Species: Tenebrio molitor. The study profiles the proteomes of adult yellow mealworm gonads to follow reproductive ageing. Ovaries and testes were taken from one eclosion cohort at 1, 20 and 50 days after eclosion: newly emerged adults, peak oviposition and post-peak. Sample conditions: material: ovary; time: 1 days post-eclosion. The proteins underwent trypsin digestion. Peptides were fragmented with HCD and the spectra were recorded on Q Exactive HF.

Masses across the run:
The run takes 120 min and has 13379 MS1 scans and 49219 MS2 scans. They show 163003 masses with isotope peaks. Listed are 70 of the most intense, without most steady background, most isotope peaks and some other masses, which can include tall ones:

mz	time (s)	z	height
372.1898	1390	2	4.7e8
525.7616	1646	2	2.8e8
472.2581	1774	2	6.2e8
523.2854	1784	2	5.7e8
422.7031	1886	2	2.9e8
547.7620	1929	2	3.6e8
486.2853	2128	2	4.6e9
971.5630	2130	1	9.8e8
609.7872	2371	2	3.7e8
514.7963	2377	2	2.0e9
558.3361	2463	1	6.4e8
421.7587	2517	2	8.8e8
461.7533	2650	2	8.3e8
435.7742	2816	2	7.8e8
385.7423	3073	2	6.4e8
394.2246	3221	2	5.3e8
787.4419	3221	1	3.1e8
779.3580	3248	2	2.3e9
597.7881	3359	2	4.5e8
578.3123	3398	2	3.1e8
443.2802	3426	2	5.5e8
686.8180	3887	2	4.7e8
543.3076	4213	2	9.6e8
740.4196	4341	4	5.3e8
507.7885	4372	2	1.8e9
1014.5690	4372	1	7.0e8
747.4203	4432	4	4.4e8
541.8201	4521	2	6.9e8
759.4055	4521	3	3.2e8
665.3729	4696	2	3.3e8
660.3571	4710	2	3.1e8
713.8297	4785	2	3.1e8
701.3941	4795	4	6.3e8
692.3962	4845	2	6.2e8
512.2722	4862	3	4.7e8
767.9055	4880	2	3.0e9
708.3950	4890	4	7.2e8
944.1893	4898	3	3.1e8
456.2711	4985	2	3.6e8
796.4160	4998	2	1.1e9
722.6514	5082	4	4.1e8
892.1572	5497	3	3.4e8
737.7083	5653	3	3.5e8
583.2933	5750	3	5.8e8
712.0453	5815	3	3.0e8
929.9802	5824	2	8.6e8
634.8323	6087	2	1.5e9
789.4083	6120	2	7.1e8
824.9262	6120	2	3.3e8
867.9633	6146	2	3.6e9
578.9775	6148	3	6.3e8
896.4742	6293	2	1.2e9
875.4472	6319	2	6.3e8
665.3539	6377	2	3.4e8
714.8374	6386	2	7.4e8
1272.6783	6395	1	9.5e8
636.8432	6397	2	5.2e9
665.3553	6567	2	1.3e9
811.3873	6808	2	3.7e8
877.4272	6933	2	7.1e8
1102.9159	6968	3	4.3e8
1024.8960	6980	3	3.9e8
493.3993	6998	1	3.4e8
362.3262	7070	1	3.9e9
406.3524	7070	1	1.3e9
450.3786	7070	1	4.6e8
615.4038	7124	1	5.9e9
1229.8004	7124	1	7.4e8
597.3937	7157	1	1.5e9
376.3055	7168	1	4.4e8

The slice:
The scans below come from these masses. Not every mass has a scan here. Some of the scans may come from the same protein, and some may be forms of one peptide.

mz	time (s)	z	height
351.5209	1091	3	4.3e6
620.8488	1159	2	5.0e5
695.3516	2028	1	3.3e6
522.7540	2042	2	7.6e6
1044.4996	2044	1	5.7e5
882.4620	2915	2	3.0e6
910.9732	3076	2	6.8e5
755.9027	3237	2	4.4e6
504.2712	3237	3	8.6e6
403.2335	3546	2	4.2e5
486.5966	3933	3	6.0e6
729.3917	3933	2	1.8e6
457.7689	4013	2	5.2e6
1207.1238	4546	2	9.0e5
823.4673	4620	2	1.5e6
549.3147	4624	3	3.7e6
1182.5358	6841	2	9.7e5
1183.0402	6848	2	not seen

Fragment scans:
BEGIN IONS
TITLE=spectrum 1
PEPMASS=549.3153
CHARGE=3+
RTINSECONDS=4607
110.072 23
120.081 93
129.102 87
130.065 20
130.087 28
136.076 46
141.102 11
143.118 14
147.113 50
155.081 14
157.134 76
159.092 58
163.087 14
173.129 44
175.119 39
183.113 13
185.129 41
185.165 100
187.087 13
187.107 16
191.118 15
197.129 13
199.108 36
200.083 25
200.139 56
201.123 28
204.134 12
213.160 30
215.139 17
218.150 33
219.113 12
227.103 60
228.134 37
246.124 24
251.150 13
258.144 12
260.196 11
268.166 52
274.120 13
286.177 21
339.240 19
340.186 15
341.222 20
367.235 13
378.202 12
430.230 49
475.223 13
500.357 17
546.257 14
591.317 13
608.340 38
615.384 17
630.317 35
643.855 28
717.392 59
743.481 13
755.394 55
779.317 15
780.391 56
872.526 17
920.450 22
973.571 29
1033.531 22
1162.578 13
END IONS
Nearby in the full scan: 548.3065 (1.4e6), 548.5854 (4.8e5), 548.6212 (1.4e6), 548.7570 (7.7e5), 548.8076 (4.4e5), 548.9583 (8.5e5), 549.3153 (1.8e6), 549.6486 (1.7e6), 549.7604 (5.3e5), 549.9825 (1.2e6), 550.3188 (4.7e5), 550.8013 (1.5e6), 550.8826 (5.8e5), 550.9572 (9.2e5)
Proposed sequence: LVFANQTEKDILVR, probability 99%
From: FAD-binding FR-type domain-containing protein (GEV33_009771, A0A8J6L9E7)
Peak assignments:
175.119 y(1)
500.357 y(4)
615.384 y(5)
743.481 y(6)
872.526 y(7)
973.571 y(8)
608.340 y(10)^2
643.855 y(11)^2
717.392 y(12)^2
213.160 b(2)
185.165 a(2)
120.081 F immonium

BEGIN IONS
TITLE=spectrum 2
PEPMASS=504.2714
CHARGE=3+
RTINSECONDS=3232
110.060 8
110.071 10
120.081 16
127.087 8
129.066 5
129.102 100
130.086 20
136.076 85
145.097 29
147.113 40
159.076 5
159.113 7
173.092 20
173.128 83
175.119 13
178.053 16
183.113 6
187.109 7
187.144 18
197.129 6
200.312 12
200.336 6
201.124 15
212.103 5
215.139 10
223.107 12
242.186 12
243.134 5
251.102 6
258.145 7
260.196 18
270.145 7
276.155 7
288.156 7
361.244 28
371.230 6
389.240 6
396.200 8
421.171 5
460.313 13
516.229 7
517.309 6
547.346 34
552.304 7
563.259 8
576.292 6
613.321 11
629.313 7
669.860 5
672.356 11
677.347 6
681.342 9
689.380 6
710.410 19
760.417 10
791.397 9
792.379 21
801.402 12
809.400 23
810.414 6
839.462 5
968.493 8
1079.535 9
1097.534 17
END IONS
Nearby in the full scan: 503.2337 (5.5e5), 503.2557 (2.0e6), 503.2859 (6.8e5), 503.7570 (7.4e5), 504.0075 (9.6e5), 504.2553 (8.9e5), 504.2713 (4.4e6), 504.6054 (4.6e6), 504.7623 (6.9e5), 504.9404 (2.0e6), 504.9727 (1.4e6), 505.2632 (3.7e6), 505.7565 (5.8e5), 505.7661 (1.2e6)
Proposed sequence: ATLKEEEYSVTLK, probability 99%
From: Tropomyosin 1 (A0A4P8D332)
Peak assignments:
147.113 y(1)
260.196 y(2)
361.244 y(3)
460.313 y(4)
547.346 y(5)
710.410 y(6)
968.493 y(8)
1097.534 y(9)
613.321 y(10)^2
669.860 y(11)^2
173.092 b(2)
672.356 b(6)
801.402 b(7)
129.102 y(1)-H2O
130.086 y(1)-NH3
242.186 y(2)-H2O
1079.535 y(9)-H2O
145.097 a(2)
270.145 internal SVT-H2O
288.156 internal SVT
371.230 internal LKE
516.229 internal KEEE
136.076 Y immonium

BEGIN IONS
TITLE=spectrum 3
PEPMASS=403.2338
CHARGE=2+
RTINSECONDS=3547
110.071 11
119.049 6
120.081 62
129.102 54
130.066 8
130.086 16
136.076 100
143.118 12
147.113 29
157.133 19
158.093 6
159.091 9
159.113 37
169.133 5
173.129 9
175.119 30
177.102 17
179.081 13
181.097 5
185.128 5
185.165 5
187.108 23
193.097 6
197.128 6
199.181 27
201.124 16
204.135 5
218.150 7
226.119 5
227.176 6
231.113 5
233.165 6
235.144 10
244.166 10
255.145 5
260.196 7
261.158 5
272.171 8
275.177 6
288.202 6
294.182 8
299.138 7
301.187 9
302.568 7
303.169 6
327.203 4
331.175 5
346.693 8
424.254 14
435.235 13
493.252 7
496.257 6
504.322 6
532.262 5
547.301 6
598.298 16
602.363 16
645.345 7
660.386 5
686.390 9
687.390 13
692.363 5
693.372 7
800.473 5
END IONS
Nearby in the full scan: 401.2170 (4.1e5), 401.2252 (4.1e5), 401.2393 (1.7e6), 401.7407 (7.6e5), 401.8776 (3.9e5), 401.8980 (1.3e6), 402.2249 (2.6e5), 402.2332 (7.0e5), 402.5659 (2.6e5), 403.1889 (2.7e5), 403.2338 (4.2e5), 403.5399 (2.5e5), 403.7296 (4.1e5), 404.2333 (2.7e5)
Proposed sequence: LAKM(ox)QAK, probability 75% / none of these, probability 25%
Peak assignments:
147.113 y(1)
218.150 y(2)
493.252 y(4)
346.693 y(6)^2
185.128 b(2)
129.102 y(1)-H2O
130.086 y(1)-NH3
201.124 y(2)-NH3
157.133 a(2)

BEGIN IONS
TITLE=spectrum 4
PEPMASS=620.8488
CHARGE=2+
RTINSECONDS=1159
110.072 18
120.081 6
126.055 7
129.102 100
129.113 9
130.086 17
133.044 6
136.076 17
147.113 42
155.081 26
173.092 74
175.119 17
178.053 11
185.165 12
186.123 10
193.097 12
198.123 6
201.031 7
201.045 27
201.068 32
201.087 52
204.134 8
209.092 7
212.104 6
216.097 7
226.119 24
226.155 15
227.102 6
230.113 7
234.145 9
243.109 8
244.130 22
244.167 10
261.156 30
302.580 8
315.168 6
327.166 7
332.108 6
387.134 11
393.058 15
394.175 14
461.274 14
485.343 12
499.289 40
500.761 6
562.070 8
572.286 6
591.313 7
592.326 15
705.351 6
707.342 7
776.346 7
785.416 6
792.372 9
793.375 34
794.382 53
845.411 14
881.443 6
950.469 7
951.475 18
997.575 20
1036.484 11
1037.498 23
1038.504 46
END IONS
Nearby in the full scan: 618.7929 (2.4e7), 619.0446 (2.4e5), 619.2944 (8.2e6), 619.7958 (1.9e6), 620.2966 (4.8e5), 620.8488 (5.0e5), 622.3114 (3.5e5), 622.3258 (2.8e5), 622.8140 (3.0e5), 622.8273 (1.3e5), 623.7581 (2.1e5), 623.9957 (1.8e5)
Proposed sequence: KDPPQTITVNK, probability 75% / none of these, probability 25%
From: FAD-binding FR-type domain-containing protein (GEV33_009771, A0A8J6L9E7), if the peptide is right
Peak assignments:
147.113 y(1)
261.156 y(2)
461.274 y(4)
997.575 y(9)
499.289 y(9)^2
244.130 b(2)
129.102 y(1)-H2O
130.086 y(1)-NH3
226.119 b(2)-H2O
227.102 b(2)-NH3

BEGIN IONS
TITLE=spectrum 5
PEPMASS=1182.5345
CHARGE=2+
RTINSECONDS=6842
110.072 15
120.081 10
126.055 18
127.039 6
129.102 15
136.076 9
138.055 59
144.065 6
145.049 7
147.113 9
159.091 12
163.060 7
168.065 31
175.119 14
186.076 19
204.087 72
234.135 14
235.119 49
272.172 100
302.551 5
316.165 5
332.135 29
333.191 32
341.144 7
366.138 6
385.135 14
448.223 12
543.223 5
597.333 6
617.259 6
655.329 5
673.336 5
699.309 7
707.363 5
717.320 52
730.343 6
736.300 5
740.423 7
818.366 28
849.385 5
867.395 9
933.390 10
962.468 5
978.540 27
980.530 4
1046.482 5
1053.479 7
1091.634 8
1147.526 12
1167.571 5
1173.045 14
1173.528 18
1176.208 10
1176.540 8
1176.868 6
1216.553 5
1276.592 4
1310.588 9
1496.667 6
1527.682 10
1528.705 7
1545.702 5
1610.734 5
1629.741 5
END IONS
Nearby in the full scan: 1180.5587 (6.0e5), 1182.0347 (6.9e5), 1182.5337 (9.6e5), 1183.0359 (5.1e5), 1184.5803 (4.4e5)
Proposed sequence: HPDQFELWYTLDTPGDDWK with an M+1 precursor, probability 99%
From: FAD-binding FR-type domain-containing protein (GEV33_009771, A0A8J6L9E7)
Peak assignments:
147.113 y(1)
333.191 y(2)
448.223 y(3)
717.320 y(6)
818.366 y(7)
933.390 y(8)
1046.482 y(9)
1147.526 y(10)
1310.588 y(11)
1496.667 y(12)
235.119 b(2)
867.395 b(7)
1053.479 b(8)
1216.553 b(9)
1545.702 b(12)
129.102 y(1)-H2O
316.165 y(2)-NH3
699.309 y(6)-H2O
332.135 b(3)-H2O
736.300 b(6)-H2O
849.385 b(7)-H2O
1527.682 b(12)-H2O
1173.528 precursor-NH3^2
341.144 internal PDQ
385.135 internal PGDD
617.259 internal PDQFE
730.343 internal PDQFEL
110.072 H immonium
120.081 F immonium
136.076 Y immonium
159.091 W immonium

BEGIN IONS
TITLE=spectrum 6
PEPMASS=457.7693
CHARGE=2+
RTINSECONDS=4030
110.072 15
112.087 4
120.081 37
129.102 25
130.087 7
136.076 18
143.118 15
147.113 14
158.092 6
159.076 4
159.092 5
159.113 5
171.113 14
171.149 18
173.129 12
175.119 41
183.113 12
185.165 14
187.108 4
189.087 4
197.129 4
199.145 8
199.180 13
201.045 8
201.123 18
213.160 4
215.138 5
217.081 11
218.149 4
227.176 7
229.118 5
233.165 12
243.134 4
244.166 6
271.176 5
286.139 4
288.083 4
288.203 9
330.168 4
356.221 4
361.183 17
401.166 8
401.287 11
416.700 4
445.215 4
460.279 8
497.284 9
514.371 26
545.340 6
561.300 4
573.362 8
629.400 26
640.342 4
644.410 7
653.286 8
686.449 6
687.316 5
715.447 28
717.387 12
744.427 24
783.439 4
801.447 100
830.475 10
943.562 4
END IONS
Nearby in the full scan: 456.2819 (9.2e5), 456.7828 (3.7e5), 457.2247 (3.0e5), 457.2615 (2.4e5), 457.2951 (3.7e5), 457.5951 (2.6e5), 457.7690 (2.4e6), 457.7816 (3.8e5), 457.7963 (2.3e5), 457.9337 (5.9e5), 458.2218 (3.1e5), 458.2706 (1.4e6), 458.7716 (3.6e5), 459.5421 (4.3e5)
Proposed sequence: IGDDLIIR, probability 99%
From: FAD-binding FR-type domain-containing protein (GEV33_009771, A0A8J6L9E7)
Peak assignments:
175.119 y(1)
288.203 y(2)
401.287 y(3)
514.371 y(4)
629.400 y(5)
744.427 y(6)
801.447 y(7)
171.113 b(2)
286.139 b(3)
401.166 b(4)
158.092 y(1)-NH3
271.176 y(2)-NH3
783.439 y(7)-H2O
143.118 a(2)
288.083 internal GDD
112.087 R-NH3 immonium
Further peaks fit a co-eluting peptide: IVSEILGDEKLR, 3+, precursor 457.93. Ions: b(2) 213.160, y(4) 545.340, y(6) 717.387, y(7) 830.475, y(8) 943.562

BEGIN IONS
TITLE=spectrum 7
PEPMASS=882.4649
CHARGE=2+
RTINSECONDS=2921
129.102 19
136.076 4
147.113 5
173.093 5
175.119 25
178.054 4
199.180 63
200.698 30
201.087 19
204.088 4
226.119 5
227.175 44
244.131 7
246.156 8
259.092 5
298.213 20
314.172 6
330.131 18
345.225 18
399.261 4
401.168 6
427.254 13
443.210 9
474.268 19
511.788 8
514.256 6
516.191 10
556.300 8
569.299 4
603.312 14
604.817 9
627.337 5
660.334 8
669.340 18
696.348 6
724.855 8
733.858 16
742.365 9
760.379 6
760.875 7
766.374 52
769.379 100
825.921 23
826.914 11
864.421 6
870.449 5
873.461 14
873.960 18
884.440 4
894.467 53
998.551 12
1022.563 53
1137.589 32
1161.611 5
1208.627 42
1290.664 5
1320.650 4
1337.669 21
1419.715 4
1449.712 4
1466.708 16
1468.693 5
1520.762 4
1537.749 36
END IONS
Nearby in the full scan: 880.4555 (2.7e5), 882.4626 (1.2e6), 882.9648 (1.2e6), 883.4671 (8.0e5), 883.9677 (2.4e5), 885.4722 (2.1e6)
Proposed sequence: LIAEEADKKYEEVAR, probability 99%
From: Tropomyosin 1 (A0A4P8D332)
Peak assignments:
175.119 y(1)
246.156 y(2)
345.225 y(3)
474.268 y(4)
603.312 y(5)
766.374 y(6)
894.467 y(7)
1022.563 y(8)
511.788 y(8)^2
1137.589 y(9)
569.299 y(9)^2
1208.627 y(10)
604.817 y(10)^2
1337.669 y(11)
669.340 y(11)^2
1466.708 y(12)
733.858 y(12)^2
1537.749 y(13)
769.379 y(13)^2
825.921 y(14)^2
227.175 b(2)
298.213 b(3)
427.254 b(4)
556.300 b(5)
627.337 b(6)
742.365 b(7)
870.449 b(8)
998.551 b(9)
1161.611 b(10)
1290.664 b(11)
1320.650 y(11)-NH3
660.334 y(11)-H2O^2
724.855 y(12)-H2O^2
760.379 y(13)-H2O^2
199.180 a(2)
399.261 a(4)
873.461 precursor-H2O^2
173.093 internal AE-CO
201.087 internal AE
244.131 internal DK
259.092 internal EE
314.172 internal IAE
330.131 internal AEE
401.168 internal AEEA
443.210 internal IAEE
136.076 Y immonium
760.875 y(13)-H2O^2 M+1
873.960 precursor-H2O^2 M+1

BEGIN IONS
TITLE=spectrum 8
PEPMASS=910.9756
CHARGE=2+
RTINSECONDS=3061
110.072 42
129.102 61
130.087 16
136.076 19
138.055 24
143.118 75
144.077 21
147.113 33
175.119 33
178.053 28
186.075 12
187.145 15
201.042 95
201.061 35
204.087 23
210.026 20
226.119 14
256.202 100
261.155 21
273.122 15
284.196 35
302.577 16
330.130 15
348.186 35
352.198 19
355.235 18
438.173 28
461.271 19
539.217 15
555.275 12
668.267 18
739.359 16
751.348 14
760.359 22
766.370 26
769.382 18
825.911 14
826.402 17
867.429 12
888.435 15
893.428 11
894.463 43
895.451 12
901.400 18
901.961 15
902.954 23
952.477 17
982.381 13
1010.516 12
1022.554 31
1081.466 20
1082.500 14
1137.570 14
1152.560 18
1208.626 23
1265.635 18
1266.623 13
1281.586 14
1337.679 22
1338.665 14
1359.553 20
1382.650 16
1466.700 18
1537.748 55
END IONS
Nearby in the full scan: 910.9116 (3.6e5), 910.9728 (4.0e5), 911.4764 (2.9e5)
Relative to scan 7, this peptide measures about 57.02 Da heavier. Recurring here: that scan's y(8), y(9), y(10), y(11), y(12), y(13), y(13)^2 and y(14)^2. Moved by the same mass: that scan's b(2) to 284.196, b(3) to 355.235.
Proposed sequence: (cam)-LIAEEADKKYEEVAR, probability 75% / none of these, probability 25%
From: Tropomyosin 1 (A0A4P8D332), if the peptide is right
Peak assignments:
175.119 y(1)
766.370 y(6)
894.463 y(7)
1022.554 y(8)
1137.570 y(9)
1208.626 y(10)
1337.679 y(11)
1466.700 y(12)
1537.748 y(13)
769.382 y(13)^2
825.911 y(14)^2
284.196 b(2)
355.235 b(3)
760.359 y(13)-H2O^2
143.118 a(1)
256.202 a(2)
901.961 precursor-H2O^2
330.130 internal AEE
136.076 Y immonium

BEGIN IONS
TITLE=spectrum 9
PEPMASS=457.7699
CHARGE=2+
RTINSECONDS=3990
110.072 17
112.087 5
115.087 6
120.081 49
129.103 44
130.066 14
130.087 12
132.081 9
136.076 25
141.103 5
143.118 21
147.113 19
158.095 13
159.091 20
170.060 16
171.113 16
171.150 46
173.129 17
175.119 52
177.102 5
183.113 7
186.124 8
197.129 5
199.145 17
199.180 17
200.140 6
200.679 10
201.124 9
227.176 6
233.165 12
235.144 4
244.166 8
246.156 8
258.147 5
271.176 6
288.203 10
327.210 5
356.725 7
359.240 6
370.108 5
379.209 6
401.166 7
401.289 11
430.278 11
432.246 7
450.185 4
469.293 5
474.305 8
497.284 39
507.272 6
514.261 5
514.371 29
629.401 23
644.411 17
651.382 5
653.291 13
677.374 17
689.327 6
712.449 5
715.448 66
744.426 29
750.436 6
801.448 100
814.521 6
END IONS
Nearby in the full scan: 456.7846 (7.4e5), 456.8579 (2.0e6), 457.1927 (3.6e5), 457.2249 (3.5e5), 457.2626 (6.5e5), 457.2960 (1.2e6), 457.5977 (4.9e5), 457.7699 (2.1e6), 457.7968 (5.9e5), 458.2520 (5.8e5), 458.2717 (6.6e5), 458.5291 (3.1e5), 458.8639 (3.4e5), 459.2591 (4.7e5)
The same precursor as scan 6. Shared peaks include scan 6's b(4), y(1), y(2), y(3), y(4), y(5), y(6) and y(7).
Proposed sequence: IGDDLIIR, probability 99%
From: FAD-binding FR-type domain-containing protein (GEV33_009771, A0A8J6L9E7)
Peak assignments:
175.119 y(1)
288.203 y(2)
401.289 y(3)
514.371 y(4)
629.401 y(5)
744.426 y(6)
801.448 y(7)
171.113 b(2)
401.166 b(4)
158.095 y(1)-NH3
271.176 y(2)-NH3
143.118 a(2)
258.147 a(3)
112.087 R-NH3 immonium
Further peaks fit a co-eluting peptide: VVAGLSLVR, 2+, precursor 457.29. Ions: b(2) 199.145, y(4) 474.305, y(6) 644.411, y(7) 715.448, y(8) 814.521

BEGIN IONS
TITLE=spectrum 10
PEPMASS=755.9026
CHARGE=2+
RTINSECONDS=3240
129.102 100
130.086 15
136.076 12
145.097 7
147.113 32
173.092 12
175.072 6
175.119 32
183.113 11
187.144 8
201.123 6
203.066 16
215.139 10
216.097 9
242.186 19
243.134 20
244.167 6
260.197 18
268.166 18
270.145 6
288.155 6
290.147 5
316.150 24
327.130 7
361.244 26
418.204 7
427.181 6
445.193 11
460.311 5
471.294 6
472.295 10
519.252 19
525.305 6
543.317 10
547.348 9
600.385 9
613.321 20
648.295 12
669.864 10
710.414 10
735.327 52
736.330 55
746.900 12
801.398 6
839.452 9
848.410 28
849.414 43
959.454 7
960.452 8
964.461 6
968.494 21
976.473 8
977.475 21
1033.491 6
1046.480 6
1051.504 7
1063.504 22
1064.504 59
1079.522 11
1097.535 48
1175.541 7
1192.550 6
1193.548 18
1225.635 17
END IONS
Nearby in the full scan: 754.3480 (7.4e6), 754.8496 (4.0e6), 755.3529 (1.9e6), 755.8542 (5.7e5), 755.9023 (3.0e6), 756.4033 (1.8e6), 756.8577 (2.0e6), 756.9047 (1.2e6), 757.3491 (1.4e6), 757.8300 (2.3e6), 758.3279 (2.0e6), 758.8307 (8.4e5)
The same neutral mass as scan 2, at another charge and at about the same time. Recurring here: scan 2's y(3), y(4), y(5), y(6), y(8), y(9), y(10)^2 and y(11)^2.
Proposed sequence: ATLKEEEYSVTLK, probability 99%
From: Tropomyosin 1 (A0A4P8D332)
Peak assignments:
147.113 y(1)
260.197 y(2)
361.244 y(3)
460.311 y(4)
547.348 y(5)
710.414 y(6)
839.452 y(7)
968.494 y(8)
1097.535 y(9)
1225.635 y(10)
613.321 y(10)^2
669.864 y(11)^2
173.092 b(2)
543.317 b(5)
801.398 b(7)
964.461 b(8)
1051.504 b(9)
129.102 y(1)-H2O
130.086 y(1)-NH3
242.186 y(2)-H2O
1079.522 y(9)-H2O
268.166 b(3)-H2O
525.305 b(5)-H2O
1033.491 b(9)-H2O
145.097 a(2)
746.900 precursor-H2O^2
270.145 internal SVT-H2O
288.155 internal SVT
136.076 Y immonium
Further peaks fit a co-eluting peptide: SDLESQLSETQDR, 2+, precursor 754.35. Ions: y(1) 175.119, b(2) 203.066, y(2) 290.147, b(3) 316.150, y(3) 418.204, b(4) 445.193, y(4) 519.252, y(5) 648.295, y(6) 735.327, y(7) 848.410, y(8) 976.473, y(9) 1063.504, y(10) 1192.550

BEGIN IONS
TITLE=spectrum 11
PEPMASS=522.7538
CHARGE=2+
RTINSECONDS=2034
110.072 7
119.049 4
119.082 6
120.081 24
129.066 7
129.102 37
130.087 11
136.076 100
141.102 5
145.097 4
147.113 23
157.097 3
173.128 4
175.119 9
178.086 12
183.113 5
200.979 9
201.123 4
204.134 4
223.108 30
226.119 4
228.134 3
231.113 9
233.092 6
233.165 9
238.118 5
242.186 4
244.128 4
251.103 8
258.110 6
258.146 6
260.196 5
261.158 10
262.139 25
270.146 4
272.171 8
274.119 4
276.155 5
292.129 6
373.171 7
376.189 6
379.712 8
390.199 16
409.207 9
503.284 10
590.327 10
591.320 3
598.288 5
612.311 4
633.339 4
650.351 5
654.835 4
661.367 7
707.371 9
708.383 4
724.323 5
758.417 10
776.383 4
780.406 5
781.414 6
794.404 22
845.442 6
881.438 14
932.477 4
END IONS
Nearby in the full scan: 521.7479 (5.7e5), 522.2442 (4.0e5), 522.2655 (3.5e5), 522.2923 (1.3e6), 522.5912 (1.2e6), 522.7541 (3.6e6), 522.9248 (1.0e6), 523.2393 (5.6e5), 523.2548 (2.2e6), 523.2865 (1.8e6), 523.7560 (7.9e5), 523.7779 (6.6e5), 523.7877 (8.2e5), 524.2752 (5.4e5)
Proposed sequence: YSSGFINEK, probability 99%
From: FAD-binding FR-type domain-containing protein (GEV33_009771, A0A8J6L9E7)
Peak assignments:
147.113 y(1)
276.155 y(2)
390.199 y(3)
503.284 y(4)
650.351 y(5)
707.371 y(6)
794.404 y(7)
881.438 y(8)
251.103 b(2)
129.102 y(1)-H2O
130.087 y(1)-NH3
258.146 y(2)-H2O
373.171 y(3)-NH3
233.092 b(2)-H2O
223.108 a(2)
228.134 internal IN
233.165 internal FI-CO
261.158 internal FI
274.119 internal SGF-H2O
292.129 internal SGF
120.081 F immonium
136.076 Y immonium

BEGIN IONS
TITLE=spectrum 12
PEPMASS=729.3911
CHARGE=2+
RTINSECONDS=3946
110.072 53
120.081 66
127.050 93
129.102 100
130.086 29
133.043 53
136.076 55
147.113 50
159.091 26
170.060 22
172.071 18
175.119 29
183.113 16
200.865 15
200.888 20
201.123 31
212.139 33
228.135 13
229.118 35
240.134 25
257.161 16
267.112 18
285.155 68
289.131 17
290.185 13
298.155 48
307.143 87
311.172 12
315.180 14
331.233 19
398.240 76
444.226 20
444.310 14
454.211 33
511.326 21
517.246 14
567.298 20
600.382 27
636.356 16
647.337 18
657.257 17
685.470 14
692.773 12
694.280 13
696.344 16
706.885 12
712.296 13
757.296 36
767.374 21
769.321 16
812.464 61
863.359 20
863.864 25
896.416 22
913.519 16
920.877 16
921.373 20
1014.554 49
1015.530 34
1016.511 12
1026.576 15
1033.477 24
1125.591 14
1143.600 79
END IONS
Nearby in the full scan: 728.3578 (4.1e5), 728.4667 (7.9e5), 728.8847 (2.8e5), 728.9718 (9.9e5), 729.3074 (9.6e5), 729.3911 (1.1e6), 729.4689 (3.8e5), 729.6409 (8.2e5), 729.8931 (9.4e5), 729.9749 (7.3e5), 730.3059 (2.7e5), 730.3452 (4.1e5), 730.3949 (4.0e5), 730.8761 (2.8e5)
Proposed sequence: WKETTPDIQALR, probability 99%
From: Cytochrome c oxidase subunit 4 (GEV33_006598, A0A8J6LBT0)
Peak assignments:
175.119 y(1)
600.382 y(5)
812.464 y(7)
913.519 y(8)
1014.554 y(9)
1143.600 y(10)
636.356 y(11)^2
315.180 b(2)
444.226 b(3)
1125.591 y(10)-H2O
298.155 b(2)-NH3
159.091 W immonium

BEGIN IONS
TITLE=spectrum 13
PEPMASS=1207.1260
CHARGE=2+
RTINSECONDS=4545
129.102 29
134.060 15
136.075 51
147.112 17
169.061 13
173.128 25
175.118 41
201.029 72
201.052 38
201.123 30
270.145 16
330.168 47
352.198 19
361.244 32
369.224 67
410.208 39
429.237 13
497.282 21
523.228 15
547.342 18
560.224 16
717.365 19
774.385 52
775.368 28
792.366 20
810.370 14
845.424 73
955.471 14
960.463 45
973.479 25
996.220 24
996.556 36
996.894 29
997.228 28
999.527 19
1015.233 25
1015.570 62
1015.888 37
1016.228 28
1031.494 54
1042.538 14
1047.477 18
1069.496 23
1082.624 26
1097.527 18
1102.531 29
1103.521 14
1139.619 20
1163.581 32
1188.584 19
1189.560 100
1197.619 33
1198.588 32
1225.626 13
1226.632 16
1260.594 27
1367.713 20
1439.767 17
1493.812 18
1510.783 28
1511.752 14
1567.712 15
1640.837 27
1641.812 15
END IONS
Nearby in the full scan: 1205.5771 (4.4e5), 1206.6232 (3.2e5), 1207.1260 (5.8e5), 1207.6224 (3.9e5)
Proposed sequence: SLEVSEEKATLKEEEYSVTLK with an M+1 precursor, probability 99%
From: Tropomyosin 1 (A0A4P8D332)
Peak assignments:
147.112 y(1)
361.244 y(3)
547.342 y(5)
1097.527 y(9)
1225.626 y(10)
1439.767 y(12)
1510.783 y(13)
201.123 b(2)
330.168 b(3)
429.237 b(4)
973.479 b(9)
129.102 y(1)-H2O
955.471 b(9)-H2O
173.128 a(2)
1197.619 precursor-H2O^2
136.075 Y immonium
1226.632 y(10) M+1

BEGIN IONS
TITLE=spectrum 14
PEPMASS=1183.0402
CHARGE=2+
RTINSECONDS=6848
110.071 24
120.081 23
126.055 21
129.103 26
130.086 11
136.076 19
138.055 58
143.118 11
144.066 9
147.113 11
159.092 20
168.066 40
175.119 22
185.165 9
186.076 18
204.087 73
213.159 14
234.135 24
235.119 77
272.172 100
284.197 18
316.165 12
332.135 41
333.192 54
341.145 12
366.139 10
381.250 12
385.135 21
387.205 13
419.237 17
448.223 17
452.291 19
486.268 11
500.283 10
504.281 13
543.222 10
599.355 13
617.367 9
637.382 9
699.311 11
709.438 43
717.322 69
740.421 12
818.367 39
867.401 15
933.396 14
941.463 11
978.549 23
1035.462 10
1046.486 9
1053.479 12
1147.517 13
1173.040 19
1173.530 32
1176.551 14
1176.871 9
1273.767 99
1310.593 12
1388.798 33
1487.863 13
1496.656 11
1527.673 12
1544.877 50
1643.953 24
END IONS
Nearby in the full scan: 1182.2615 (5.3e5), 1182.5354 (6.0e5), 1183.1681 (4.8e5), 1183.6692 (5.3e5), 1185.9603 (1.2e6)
Proposed sequence: HPDQFELWYTLDTPGDDWK with an M+2 precursor, probability 99%
From: FAD-binding FR-type domain-containing protein (GEV33_009771, A0A8J6L9E7)
Peak assignments:
147.113 y(1)
333.192 y(2)
448.223 y(3)
717.322 y(6)
818.367 y(7)
933.396 y(8)
1046.486 y(9)
1147.517 y(10)
1310.593 y(11)
1496.656 y(12)
235.119 b(2)
867.401 b(7)
1053.479 b(8)
129.103 y(1)-H2O
130.086 y(1)-NH3
316.165 y(2)-NH3
699.311 y(6)-H2O
332.135 b(3)-H2O
1035.462 b(8)-H2O
1173.040 precursor-H2O^2
1173.530 precursor-NH3^2
341.145 internal PDQ
385.135 internal PGDD
110.071 H immonium
120.081 F immonium
136.076 Y immonium
159.092 W immonium

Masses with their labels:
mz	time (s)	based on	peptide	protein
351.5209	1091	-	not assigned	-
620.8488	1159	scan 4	KDPPQTITVNK (uncertain)	FAD-binding FR-type domain-containing protein (A0A8J6L9E7), if the peptide is right
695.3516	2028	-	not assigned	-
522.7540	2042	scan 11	YSSGFINEK	FAD-binding FR-type domain-containing protein (A0A8J6L9E7)
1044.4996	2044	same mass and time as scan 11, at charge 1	YSSGFINEK	FAD-binding FR-type domain-containing protein (A0A8J6L9E7)
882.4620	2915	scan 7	LIAEEADKKYEEVAR	Tropomyosin 1 (A0A4P8D332)
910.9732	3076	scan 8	(cam)-LIAEEADKKYEEVAR (uncertain)	Tropomyosin 1 (A0A4P8D332), if the peptide is right
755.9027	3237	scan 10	ATLKEEEYSVTLK	Tropomyosin 1 (A0A4P8D332)
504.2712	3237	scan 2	ATLKEEEYSVTLK	Tropomyosin 1 (A0A4P8D332)
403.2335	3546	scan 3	LAKM(ox)QAK (uncertain)	-
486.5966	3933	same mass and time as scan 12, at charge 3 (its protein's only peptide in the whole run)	WKETTPDIQALR	Cytochrome c oxidase subunit 4 (A0A8J6LBT0) (rests on one peptide)
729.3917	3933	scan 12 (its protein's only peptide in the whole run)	WKETTPDIQALR	Cytochrome c oxidase subunit 4 (A0A8J6LBT0) (rests on one peptide)
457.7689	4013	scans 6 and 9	IGDDLIIR	FAD-binding FR-type domain-containing protein (A0A8J6L9E7)
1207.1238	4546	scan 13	SLEVSEEKATLKEEEYSVTLK with an M+1 precursor	Tropomyosin 1 (A0A4P8D332)
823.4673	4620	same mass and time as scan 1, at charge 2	LVFANQTEKDILVR	FAD-binding FR-type domain-containing protein (A0A8J6L9E7)
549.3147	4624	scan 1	LVFANQTEKDILVR	FAD-binding FR-type domain-containing protein (A0A8J6L9E7)
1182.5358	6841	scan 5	HPDQFELWYTLDTPGDDWK with an M+1 precursor	FAD-binding FR-type domain-containing protein (A0A8J6L9E7)
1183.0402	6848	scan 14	HPDQFELWYTLDTPGDDWK with an M+2 precursor	FAD-binding FR-type domain-containing protein (A0A8J6L9E7)

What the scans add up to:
- Scans 1, 5, 6, 9, 11 and 14: 4 peptides of FAD-binding FR-type domain-containing protein (GEV33_009771, A0A8J6L9E7). These scans cover residues 605-612, 726-739 and 749-776 of its 1097 residues. Scan 4 may belong here too.
- Scans 2, 7, 10 and 13: 3 peptides of Tropomyosin 1 (A0A4P8D332). These scans cover residues 3-17 and 56-76 of its 112 residues. Scan 8 may belong here too.